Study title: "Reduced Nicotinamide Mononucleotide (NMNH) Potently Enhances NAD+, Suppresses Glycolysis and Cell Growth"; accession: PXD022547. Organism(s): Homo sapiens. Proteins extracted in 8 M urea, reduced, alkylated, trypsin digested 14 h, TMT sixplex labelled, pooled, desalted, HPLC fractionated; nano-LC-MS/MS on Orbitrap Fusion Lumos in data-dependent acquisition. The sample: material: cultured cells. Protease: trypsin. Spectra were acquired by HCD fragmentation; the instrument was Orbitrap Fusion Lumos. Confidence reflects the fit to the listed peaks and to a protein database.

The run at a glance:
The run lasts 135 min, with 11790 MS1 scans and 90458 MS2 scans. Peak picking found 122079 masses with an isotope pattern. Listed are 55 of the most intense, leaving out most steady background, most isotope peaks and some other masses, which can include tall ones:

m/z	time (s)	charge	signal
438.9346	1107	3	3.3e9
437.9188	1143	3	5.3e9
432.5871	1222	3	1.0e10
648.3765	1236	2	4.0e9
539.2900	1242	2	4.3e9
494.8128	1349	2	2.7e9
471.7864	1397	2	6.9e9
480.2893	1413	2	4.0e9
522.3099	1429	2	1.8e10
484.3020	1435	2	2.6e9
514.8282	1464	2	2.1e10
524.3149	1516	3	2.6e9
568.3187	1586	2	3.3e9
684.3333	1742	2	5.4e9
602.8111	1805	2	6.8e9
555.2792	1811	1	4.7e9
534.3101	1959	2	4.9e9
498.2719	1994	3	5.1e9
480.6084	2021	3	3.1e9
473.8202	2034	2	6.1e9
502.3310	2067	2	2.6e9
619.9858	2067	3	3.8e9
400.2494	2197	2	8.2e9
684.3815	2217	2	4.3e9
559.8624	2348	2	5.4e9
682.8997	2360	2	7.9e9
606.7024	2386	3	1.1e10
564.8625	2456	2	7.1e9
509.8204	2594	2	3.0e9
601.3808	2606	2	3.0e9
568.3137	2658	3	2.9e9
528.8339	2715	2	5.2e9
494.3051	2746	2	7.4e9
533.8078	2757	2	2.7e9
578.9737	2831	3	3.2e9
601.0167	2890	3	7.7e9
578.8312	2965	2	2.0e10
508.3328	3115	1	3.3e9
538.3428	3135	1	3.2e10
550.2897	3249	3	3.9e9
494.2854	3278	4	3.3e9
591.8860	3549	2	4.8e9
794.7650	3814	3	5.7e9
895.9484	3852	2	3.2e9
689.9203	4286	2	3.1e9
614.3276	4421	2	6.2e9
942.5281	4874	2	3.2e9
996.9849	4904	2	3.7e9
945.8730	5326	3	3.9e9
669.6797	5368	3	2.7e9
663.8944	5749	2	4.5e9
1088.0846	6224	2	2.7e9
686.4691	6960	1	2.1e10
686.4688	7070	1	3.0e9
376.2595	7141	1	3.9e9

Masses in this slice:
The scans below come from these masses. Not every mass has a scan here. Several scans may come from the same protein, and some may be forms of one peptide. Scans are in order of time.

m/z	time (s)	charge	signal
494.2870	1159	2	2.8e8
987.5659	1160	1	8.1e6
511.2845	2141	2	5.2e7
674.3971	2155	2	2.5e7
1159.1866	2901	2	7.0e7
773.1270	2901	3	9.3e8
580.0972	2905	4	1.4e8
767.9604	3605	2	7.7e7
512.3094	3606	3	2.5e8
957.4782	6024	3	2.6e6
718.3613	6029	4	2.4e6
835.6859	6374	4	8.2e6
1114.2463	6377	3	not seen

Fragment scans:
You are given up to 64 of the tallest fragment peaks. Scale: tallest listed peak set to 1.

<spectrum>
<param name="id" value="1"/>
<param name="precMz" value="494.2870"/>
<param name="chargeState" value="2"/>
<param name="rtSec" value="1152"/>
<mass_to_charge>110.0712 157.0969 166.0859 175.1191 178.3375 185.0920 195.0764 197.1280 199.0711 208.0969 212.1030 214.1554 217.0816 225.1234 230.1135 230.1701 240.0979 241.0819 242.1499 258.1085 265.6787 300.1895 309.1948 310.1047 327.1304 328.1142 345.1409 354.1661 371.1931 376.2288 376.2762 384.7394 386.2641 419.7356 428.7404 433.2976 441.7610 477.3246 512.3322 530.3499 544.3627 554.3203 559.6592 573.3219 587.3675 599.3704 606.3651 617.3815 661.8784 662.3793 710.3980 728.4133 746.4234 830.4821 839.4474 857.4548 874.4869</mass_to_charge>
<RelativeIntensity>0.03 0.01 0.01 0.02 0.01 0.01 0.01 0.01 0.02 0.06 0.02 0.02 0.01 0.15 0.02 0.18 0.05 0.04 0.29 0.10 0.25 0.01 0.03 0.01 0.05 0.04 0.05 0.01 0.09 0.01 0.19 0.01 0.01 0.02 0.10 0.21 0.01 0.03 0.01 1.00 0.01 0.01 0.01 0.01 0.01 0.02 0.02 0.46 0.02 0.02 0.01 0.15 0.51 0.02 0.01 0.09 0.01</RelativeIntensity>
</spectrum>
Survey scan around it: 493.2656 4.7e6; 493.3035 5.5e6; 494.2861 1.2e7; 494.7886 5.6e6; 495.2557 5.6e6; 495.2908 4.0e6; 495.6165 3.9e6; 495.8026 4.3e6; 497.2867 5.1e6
ID: IQESPGK[TMT6plex]
Estimated confidence: almost certain
From: DNA replication licensing factor MCM2 (MCM2, P49736)
Fragment matches:
376.2762: y1
433.2976: y2
530.3499: y3
617.3815: y4
309.1948: y4(2+)
746.4234: y5
874.4869: y6
242.1499: b2
371.1931: b3
599.3704: y4-H2O
300.1895: y4-H2O(2+)
728.4133: y5-H2O
857.4548: y6-NH3
428.7404: y6-H2O(2+)
225.1234: b2-NH3
354.1661: b3-NH3
214.1554: a2
157.0969: int SP-CO
185.0920: int SP
199.0711: int ES-H2O
217.0816: int ES
230.1135: int QE-CO
240.0979: int QE-H2O
258.1085: int QE
327.1304: int QES-H2O
345.1409: int QES
230.1701: intact tag

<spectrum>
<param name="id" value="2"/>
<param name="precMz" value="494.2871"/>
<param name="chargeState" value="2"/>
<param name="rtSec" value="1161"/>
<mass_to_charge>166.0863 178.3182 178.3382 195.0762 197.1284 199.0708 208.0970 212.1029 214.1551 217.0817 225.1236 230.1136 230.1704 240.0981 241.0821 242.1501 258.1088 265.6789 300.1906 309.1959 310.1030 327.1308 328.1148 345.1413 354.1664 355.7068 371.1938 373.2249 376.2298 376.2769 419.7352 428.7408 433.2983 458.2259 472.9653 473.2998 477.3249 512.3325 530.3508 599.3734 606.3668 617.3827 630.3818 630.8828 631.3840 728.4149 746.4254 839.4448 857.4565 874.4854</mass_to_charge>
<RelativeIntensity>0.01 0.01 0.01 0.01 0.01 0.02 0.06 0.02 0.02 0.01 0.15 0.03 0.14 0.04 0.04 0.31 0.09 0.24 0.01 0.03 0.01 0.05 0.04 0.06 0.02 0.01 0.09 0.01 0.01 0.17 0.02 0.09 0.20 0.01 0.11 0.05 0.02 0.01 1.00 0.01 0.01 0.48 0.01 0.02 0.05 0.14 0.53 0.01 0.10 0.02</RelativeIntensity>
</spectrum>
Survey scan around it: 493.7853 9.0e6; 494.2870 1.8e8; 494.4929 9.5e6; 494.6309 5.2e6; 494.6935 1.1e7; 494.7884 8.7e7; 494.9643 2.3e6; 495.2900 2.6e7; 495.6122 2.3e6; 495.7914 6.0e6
Same precursor as scan 1 and at about the same time. The peaks in common include scan 1's b3, y1, y2, y3, y4, y4(2+), y5 and y6.
ID: IQESPGK[TMT6plex]
Estimated confidence: almost certain
From: DNA replication licensing factor MCM2 (MCM2, P49736)
Fragment matches:
376.2769: y1
433.2983: y2
530.3508: y3
617.3827: y4
309.1959: y4(2+)
746.4254: y5
874.4854: y6
242.1501: b2
371.1938: b3
458.2259: b4
599.3734: y4-H2O
300.1906: y4-H2O(2+)
728.4149: y5-H2O
857.4565: y6-NH3
428.7408: y6-H2O(2+)
225.1236: b2-NH3
354.1664: b3-NH3
214.1551: a2
199.0708: int ES-H2O
217.0817: int ES
230.1136: int QE-CO
240.0981: int QE-H2O
258.1088: int QE
327.1308: int QES-H2O
345.1413: int QES
230.1704: intact tag

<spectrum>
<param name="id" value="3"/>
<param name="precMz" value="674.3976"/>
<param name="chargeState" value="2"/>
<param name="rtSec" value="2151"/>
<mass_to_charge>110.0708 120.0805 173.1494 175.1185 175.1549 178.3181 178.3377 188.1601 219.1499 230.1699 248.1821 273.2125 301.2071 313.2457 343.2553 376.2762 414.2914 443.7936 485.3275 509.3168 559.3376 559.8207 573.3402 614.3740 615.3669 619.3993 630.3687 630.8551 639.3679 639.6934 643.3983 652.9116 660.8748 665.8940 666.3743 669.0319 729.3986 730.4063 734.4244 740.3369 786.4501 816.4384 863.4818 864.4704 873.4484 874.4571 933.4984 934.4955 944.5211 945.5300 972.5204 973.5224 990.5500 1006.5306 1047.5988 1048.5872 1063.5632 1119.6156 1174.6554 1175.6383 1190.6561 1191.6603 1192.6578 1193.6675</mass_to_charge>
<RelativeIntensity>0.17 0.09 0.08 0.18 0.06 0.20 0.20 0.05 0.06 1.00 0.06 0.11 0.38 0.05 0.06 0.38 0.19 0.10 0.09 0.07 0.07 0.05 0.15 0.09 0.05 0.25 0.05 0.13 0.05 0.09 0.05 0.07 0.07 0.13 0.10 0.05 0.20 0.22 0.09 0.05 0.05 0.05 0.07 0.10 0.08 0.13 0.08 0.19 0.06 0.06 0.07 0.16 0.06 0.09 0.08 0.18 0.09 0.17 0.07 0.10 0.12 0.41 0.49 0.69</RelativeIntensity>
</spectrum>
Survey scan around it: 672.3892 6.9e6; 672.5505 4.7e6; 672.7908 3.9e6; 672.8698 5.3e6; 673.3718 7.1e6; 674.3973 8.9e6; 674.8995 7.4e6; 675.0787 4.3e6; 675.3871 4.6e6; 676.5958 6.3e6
ID: [TMT6plex]-ALAEN[Deamidated]SGVK[TMT6plex]
Estimated confidence: almost certain
From: T-complex protein 1 subunit theta (CCT8, P50990)
Fragment matches:
376.2762: y1
619.3993: y4
734.4244: y5
934.4955: y7
1047.5988: y8
301.2071: b1
414.2914: b2
485.3275: b3
614.3740: b4
729.3986: b5
816.4384: b6
873.4484: b7
972.5204: b8
273.2125: a1
944.5211: a8
665.8940: p-NH3(2+)
230.1699: intact tag
945.5300: a8 iso1

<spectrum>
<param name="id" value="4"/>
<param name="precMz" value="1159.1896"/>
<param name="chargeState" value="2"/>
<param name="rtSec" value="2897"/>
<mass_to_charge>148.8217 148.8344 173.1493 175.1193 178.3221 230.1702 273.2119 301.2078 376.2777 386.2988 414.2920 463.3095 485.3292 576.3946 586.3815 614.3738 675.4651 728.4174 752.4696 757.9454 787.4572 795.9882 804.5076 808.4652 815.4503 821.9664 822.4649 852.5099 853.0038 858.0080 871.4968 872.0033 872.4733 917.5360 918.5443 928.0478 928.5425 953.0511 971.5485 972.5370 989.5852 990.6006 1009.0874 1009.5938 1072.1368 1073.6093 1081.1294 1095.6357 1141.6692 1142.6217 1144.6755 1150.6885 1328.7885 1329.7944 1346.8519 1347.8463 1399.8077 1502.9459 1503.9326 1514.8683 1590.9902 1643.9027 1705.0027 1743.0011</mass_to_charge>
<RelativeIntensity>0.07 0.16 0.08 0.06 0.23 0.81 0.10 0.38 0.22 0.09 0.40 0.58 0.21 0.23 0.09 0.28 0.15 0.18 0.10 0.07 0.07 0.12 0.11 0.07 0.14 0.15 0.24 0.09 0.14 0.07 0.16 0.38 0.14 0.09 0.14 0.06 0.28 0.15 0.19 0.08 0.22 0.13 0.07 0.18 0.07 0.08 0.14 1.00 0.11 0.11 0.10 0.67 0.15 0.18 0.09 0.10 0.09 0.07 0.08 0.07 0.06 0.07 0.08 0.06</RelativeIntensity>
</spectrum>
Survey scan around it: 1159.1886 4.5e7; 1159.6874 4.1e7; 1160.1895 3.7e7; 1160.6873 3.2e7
Against scan 3, the neutral mass is about 969.58 Da heavier. Recurring here: scan 3's b1, b2, b3, b4 and y1.
ID: [TMT6plex]-ALAENSGVK[TMT6plex]ANEVISK[TMT6plex]
Estimated confidence: almost certain
From: T-complex protein 1 subunit theta (CCT8, P50990)
Fragment matches:
376.2777: y1
463.3095: y2
576.3946: y3
675.4651: y4
804.5076: y5
918.5443: y6
989.5852: y7
1346.8519: y8
1502.9459: y10
852.5099: y12(2+)
1009.0874: y15(2+)
301.2078: b1
414.2920: b2
485.3292: b3
614.3738: b4
728.4174: b5
815.4503: b6
872.4733: b7
971.5485: b8
1328.7885: b9
821.9664: b12(2+)
871.4968: b13(2+)
928.0478: b14(2+)
273.2119: a1
386.2988: a2
586.3815: a4
787.4572: a6
1150.6885: p-NH3(2+)
230.1702: intact tag
822.4649: b12(2+) iso1
853.0038: y12(2+) iso1
1329.7944: b9 iso1
1347.8463: y8 iso1

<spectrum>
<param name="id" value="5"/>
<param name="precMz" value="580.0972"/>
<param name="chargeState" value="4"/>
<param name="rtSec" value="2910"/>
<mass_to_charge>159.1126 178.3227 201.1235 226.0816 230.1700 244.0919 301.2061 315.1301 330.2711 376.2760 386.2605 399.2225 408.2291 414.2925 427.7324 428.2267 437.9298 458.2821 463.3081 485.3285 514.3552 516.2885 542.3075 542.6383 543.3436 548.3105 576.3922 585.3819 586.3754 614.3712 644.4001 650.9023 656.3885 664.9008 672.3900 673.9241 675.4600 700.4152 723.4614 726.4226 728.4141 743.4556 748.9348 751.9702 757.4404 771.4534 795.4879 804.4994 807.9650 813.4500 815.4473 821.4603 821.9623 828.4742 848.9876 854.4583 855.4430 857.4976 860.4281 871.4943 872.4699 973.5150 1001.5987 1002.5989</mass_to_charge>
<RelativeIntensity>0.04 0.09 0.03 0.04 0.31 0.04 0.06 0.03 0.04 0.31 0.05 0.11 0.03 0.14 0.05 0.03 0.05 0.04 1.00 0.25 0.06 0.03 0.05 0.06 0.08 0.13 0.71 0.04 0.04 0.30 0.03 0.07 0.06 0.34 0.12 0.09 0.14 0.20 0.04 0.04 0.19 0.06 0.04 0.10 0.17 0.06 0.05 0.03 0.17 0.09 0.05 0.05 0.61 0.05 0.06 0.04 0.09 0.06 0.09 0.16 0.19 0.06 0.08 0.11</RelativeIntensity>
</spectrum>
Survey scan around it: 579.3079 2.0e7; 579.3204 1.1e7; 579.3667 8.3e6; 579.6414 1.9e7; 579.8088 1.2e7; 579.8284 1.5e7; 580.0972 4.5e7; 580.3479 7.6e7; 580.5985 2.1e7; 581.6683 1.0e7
Same neutral mass as scan 4, in a different charge state and at about the same time. Recurring here: scan 4's b7, b12(2+), b13(2+), y1, y2, y3, y4 and y5.
ID: [TMT6plex]-ALAENSGVK[TMT6plex]ANEVISK[TMT6plex]
Estimated confidence: almost certain
From: T-complex protein 1 subunit theta (CCT8, P50990)
Fragment matches:
376.2760: y1
463.3081: y2
576.3922: y3
675.4600: y4
804.4994: y5
673.9241: y8(2+)
723.4614: y9(2+)
751.9702: y10(2+)
795.4879: y11(2+)
301.2061: b1
414.2925: b2
485.3285: b3
614.3712: b4
728.4141: b5
815.4473: b6
872.4699: b7
664.9008: b9(2+)
700.4152: b10(2+)
757.4404: b11(2+)
821.9623: b12(2+)
871.4943: b13(2+)
743.4556: y10-NH3(2+)
854.4583: b7-H2O
855.4430: b7-NH3
656.3885: b9-NH3(2+)
748.9348: b11-NH3(2+)
813.4500: b12-NH3(2+)
586.3754: a4
201.1235: int IS
226.0816: int EN-H2O
244.0919: int EN
315.1301: int AEN
514.3552: int GVK[TMT6plex]
543.3436: int K[TMT6plex]AN
672.3900: int K[TMT6plex]ANE
230.1700: intact tag

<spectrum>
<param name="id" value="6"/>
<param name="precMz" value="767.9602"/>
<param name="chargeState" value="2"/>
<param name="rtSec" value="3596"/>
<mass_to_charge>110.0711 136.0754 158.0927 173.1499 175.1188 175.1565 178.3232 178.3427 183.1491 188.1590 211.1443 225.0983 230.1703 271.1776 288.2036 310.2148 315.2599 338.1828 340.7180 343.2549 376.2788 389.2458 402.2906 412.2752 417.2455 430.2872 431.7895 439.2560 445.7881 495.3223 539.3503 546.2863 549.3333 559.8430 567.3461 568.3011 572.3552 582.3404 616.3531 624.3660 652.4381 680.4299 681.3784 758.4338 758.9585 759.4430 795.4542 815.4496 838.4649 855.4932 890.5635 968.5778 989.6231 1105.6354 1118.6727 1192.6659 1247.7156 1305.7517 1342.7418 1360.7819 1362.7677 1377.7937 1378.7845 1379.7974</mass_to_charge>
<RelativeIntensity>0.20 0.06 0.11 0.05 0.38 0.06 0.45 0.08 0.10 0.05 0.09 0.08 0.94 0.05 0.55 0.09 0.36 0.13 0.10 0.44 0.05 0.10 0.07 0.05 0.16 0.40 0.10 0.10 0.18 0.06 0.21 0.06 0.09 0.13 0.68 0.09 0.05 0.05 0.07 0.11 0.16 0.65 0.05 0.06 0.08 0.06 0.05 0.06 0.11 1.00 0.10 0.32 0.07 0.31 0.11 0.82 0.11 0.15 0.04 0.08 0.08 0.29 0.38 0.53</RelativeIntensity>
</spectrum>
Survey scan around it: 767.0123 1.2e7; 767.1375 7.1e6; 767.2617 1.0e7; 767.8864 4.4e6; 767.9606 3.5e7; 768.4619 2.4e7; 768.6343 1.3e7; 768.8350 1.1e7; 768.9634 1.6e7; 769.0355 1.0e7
ID: [TMT6plex]-ISHLPLVEELR
Estimated confidence: almost certain
From: DNA replication licensing factor MCM2 (MCM2, P49736)
Fragment matches:
175.1188: y1
288.2036: y2
417.2455: y3
546.2863: y4
758.4338: y6
855.4932: y7
968.5778: y8
1105.6354: y9
1192.6659: y10
343.2549: b1
430.2872: b2
567.3461: b3
680.4299: b4
389.2458: b5(2+)
890.5635: b6
445.7881: b6(2+)
989.6231: b7
495.3223: b7(2+)
1118.6727: b8
559.8430: b8(2+)
1247.7156: b9
624.3660: b9(2+)
158.0927: y1-NH3
271.1776: y2-NH3
838.4649: y7-NH3
412.2752: b2-H2O
549.3333: b3-H2O
315.2599: a1
402.2906: a2
539.3503: a3
652.4381: a4
758.9585: p-H2O(2+)
759.4430: p-NH3(2+)
183.1491: int LP-CO
211.1443: int LP
225.0983: int SH
310.2148: int PLV
338.1828: int SHL
439.2560: int PLVE
568.3011: int PLVEE
681.3784: int PLVEEL
110.0711: imm. H
230.1703: intact tag

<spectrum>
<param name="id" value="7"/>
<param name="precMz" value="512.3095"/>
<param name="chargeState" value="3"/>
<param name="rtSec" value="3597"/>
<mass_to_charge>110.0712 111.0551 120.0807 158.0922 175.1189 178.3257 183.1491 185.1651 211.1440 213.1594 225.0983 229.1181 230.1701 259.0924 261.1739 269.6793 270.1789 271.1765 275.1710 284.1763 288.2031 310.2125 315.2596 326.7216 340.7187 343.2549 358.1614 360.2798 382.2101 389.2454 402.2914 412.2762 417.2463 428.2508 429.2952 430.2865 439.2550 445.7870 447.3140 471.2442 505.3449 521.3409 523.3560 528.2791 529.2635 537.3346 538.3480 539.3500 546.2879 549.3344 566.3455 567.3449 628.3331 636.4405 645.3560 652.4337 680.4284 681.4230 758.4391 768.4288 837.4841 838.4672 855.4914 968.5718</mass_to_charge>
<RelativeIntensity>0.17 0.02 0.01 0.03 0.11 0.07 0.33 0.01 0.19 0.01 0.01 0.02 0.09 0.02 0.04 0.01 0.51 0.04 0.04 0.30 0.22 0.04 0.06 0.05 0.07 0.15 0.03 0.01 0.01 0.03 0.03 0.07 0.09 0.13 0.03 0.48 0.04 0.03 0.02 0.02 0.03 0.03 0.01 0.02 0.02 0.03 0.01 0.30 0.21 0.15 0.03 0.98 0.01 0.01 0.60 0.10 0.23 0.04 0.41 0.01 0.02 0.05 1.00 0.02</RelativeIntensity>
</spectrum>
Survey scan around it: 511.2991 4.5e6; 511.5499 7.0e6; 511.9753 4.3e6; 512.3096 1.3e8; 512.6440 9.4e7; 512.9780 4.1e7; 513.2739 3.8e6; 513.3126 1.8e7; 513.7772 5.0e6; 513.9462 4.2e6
The same neutral mass as scan 6, in a different charge state and at about the same time. Shared peaks include that scan's b6(2+), y1, y2, y3, y4, y6, y7 and y8.
ID: [TMT6plex]-ISHLPLVEELR
Estimated confidence: almost certain
From: DNA replication licensing factor MCM2 (MCM2, P49736)
Fragment matches:
175.1189: y1
288.2031: y2
417.2463: y3
546.2879: y4
645.3560: y5
758.4391: y6
855.4914: y7
428.2508: y7(2+)
968.5718: y8
343.2549: b1
430.2865: b2
567.3449: b3
284.1763: b3(2+)
680.4284: b4
340.7187: b4(2+)
389.2454: b5(2+)
445.7870: b6(2+)
158.0922: y1-NH3
271.1765: y2-NH3
528.2791: y4-H2O
529.2635: y4-NH3
628.3331: y5-NH3
837.4841: y7-H2O
838.4672: y7-NH3
412.2762: b2-H2O
549.3344: b3-H2O
275.1710: b3-H2O(2+)
315.2596: a1
402.2914: a2
539.3500: a3
652.4337: a4
183.1491: int LP-CO
185.1651: int LV-CO
211.1440: int LP
213.1594: int LV
225.0983: int SH
229.1181: int VE
259.0924: int EE
310.2125: int PLV
358.1614: int VEE
439.2550: int PLVE
471.2442: int LVEE
110.0712: imm. H
230.1701: intact tag

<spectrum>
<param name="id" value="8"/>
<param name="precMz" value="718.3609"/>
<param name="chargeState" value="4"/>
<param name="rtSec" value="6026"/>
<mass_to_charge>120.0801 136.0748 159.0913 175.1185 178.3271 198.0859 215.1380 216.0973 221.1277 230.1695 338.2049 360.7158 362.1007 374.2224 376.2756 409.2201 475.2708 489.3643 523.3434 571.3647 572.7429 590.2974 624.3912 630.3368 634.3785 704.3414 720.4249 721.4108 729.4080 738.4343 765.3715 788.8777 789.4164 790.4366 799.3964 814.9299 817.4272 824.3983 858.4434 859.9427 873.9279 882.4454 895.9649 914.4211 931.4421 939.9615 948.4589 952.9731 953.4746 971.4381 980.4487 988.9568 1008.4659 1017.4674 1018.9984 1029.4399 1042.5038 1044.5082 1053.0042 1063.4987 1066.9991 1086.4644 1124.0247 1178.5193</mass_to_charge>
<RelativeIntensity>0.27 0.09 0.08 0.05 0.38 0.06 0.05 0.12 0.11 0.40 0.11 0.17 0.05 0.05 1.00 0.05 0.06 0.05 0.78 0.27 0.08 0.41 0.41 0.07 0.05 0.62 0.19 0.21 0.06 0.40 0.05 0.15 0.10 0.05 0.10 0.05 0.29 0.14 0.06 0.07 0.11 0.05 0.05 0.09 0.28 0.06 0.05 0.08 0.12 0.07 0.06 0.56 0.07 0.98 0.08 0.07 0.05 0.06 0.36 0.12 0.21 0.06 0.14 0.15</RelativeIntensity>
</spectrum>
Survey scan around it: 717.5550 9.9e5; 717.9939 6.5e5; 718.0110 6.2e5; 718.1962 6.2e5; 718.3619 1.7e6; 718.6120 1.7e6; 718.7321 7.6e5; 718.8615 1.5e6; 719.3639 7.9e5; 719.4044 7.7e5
ID: [TMT6plex]-GSTDNLMDDIERAVDDGVNTFK[TMT6plex]
Estimated confidence: almost certain
From: T-complex protein 1 subunit theta (CCT8, P50990)
Fragment matches:
376.2756: y1
523.3434: y2
624.3912: y3
738.4343: y4
799.3964: y19(3+)
374.2224: b2
475.2708: b3
590.2974: b4
704.3414: b5
817.4272: b6
948.4589: b7
1063.4987: b8
1178.5193: b9
788.8777: b12(2+)
824.3983: b13(2+)
873.9279: b14(2+)
931.4421: b15(2+)
988.9568: b16(2+)
1017.4674: b17(2+)
1066.9991: b18(2+)
1124.0247: b19(2+)
720.4249: y4-H2O
721.4108: y4-NH3
360.7158: y4-H2O(2+)
895.9649: y14-NH3(2+)
952.9731: y15-H2O(2+)
953.4746: y15-NH3(2+)
1018.9984: y16-NH3(2+)
980.4487: b16-NH3(2+)
1008.4659: b17-H2O(2+)
198.0859: int NT-H2O
216.0973: int NT
362.1007: int MDD
120.0801: imm. F
230.1695: intact tag

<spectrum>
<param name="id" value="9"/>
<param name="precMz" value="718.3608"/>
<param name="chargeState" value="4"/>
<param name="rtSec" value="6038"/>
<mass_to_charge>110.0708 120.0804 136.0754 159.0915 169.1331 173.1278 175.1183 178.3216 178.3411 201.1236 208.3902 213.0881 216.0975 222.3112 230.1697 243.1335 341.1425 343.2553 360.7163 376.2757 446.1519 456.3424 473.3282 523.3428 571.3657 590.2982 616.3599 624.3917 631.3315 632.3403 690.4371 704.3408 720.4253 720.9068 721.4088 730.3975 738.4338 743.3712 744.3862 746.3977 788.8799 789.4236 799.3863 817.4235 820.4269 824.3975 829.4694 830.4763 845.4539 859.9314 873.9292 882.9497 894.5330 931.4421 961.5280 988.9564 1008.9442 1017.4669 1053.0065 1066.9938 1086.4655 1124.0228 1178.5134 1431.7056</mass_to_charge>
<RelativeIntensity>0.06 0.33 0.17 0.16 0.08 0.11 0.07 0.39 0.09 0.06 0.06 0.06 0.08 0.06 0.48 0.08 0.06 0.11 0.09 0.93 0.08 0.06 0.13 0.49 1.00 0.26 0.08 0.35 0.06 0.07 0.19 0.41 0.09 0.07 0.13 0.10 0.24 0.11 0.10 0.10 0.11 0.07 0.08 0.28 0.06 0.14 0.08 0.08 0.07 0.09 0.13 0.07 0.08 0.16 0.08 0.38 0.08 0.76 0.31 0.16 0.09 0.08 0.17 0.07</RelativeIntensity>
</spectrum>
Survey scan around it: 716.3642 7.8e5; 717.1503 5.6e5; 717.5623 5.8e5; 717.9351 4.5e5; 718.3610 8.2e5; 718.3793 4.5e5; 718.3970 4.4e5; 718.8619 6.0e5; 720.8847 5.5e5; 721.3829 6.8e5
The same precursor as scan 8 and at about the same time. Recurring here: that scan's b17(2+), b18(2+), b19(2+), y1, y2, y3, y4 and y19(3+).
ID: [TMT6plex]-GSTDNLMDDIERAVDDGVNTFK[TMT6plex]
Estimated confidence: almost certain
From: T-complex protein 1 subunit theta (CCT8, P50990)
Fragment matches:
376.2757: y1
523.3428: y2
624.3917: y3
738.4338: y4
799.3863: y19(3+)
590.2982: b4
704.3408: b5
817.4235: b6
1178.5134: b9
788.8799: b12(2+)
824.3975: b13(2+)
873.9292: b14(2+)
931.4421: b15(2+)
988.9564: b16(2+)
1017.4669: b17(2+)
1066.9938: b18(2+)
1124.0228: b19(2+)
720.4253: y4-H2O
721.4088: y4-NH3
360.7163: y4-H2O(2+)
1008.9442: b17-NH3(2+)
216.0975: int NT
243.1335: int IE
120.0804: imm. F
230.1697: intact tag

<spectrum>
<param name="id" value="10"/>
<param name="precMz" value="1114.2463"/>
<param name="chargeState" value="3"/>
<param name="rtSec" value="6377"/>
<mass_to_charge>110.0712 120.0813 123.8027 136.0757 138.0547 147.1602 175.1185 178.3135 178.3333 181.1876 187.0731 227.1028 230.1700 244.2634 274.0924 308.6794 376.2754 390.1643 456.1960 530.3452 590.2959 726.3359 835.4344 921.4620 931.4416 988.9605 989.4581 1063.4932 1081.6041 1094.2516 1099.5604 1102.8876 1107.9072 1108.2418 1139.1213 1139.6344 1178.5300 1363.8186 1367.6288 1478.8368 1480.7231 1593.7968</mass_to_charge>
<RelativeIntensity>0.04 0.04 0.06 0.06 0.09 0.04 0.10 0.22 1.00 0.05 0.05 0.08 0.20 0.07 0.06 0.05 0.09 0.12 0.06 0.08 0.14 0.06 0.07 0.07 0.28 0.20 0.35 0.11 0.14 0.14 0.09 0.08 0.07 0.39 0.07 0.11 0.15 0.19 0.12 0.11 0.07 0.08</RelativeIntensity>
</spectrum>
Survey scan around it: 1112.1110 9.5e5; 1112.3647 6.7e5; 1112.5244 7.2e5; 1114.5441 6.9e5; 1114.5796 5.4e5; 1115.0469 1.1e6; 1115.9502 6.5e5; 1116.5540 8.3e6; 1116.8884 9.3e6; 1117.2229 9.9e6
ID: [TMT6plex]-GSTDNLMDDIERAVDDGVNTFK[TMT6plex]VLTR at M+1
Estimated confidence: about even
From: T-complex protein 1 subunit theta (CCT8, P50990), if the peptide is right
Fragment matches:
175.1185: y1
1363.8186: y10
1478.8368: y11
1081.6041: y17(2+)
1139.1213: y18(2+)
590.2959: b4
1063.4932: b8
1178.5300: b9
931.4416: b15(2+)
988.9605: b16(2+)
1107.9072: p-H2O(3+)
1108.2418: p-NH3(3+)
120.0813: imm. F
230.1700: intact tag
989.4581: b16(2+) iso1

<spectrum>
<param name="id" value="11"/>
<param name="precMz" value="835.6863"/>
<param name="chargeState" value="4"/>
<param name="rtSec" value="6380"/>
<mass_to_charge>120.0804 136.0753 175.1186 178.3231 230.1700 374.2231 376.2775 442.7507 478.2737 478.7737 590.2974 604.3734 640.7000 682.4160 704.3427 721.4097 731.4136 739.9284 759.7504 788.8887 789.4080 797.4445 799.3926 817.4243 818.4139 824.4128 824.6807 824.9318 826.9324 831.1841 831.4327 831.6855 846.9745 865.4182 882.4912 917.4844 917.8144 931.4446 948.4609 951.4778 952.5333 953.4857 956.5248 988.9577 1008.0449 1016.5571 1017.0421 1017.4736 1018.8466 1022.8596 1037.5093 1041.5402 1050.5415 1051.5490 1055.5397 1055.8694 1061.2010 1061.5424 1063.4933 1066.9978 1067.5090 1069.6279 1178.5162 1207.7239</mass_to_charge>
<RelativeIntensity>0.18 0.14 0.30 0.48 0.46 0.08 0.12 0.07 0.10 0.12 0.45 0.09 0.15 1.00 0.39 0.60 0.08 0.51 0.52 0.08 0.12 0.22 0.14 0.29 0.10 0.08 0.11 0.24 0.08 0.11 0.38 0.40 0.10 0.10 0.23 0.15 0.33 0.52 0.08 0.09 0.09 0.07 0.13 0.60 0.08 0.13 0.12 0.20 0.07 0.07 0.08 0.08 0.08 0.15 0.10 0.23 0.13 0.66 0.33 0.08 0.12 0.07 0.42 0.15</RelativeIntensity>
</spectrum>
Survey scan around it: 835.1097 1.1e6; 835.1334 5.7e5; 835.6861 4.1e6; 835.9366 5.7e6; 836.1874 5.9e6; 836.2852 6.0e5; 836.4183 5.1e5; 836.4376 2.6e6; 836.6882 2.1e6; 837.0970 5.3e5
Against scan 8, the neutral mass is about 469.30 Da heavier. Recurring here: that scan's b6, b7, b8, b9, b15(2+), b16(2+), b17(2+) and b18(2+). Shifted by that mass: that scan's y4 to 1207.7239 (y8 here).
ID: [TMT6plex]-GSTDNLMDDIERAVDDGVNTFK[TMT6plex]VLTR
Estimated confidence: almost certain
From: T-complex protein 1 subunit theta (CCT8, P50990)
Fragment matches:
175.1186: y1
1207.7239: y8
604.3734: y8(2+)
682.4160: y10(2+)
739.9284: y11(2+)
797.4445: y12(2+)
846.9745: y13(2+)
882.4912: y14(2+)
640.7000: y15(3+)
721.4097: y17(3+)
759.7504: y18(3+)
917.4844: y22(3+)
374.2231: b2
590.2974: b4
704.3427: b5
817.4243: b6
948.4609: b7
1063.4933: b8
1178.5162: b9
931.4446: b15(2+)
988.9577: b16(2+)
1017.4736: b17(2+)
1066.9978: b18(2+)
951.4778: b22(3+)
1055.8694: b25(3+)
731.4136: y11-NH3(2+)
1016.5571: y16-NH3(2+)
865.4182: b14-NH3(2+)
831.1841: p-H2O(4+)
831.4327: p-NH3(4+)
120.0804: imm. F
230.1700: intact tag
831.6855: p-NH3(4+) iso1
917.8144: y22(3+) iso1

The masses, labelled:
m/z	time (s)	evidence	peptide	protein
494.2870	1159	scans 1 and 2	IQESPGK[TMT6plex]	MCM2
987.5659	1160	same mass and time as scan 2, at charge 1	IQESPGK[TMT6plex]	MCM2
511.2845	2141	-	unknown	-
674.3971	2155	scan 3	[TMT6plex]-ALAEN[Deamidated]SGVK[TMT6plex]	CCT8
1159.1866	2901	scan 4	[TMT6plex]-ALAENSGVK[TMT6plex]ANEVISK[TMT6plex]	CCT8
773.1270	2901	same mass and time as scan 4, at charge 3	[TMT6plex]-ALAENSGVK[TMT6plex]ANEVISK[TMT6plex]	CCT8
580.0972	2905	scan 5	[TMT6plex]-ALAENSGVK[TMT6plex]ANEVISK[TMT6plex]	CCT8
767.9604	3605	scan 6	[TMT6plex]-ISHLPLVEELR	MCM2
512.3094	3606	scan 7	[TMT6plex]-ISHLPLVEELR	MCM2
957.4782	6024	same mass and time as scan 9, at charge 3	[TMT6plex]-GSTDNLMDDIERAVDDGVNTFK[TMT6plex]	CCT8
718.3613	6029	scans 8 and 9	[TMT6plex]-GSTDNLMDDIERAVDDGVNTFK[TMT6plex]	CCT8
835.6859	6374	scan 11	[TMT6plex]-GSTDNLMDDIERAVDDGVNTFK[TMT6plex]VLTR	CCT8
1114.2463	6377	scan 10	[TMT6plex]-GSTDNLMDDIERAVDDGVNTFK[TMT6plex]VLTR at M+1 (uncertain)	CCT8, if the peptide is right

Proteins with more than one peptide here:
- Scans 1, 2, 6 and 7: 2 peptides of DNA replication licensing factor MCM2 (MCM2, P49736). These scans cover residues 285-295 and 378-384 of its 904 residues.
- Scans 3, 4, 5, 8, 9 and 11: 4 peptides of T-complex protein 1 subunit theta (CCT8, P50990). These scans cover residues 379-404 and 451-466 of its 548 residues. Scan 10 may belong here too.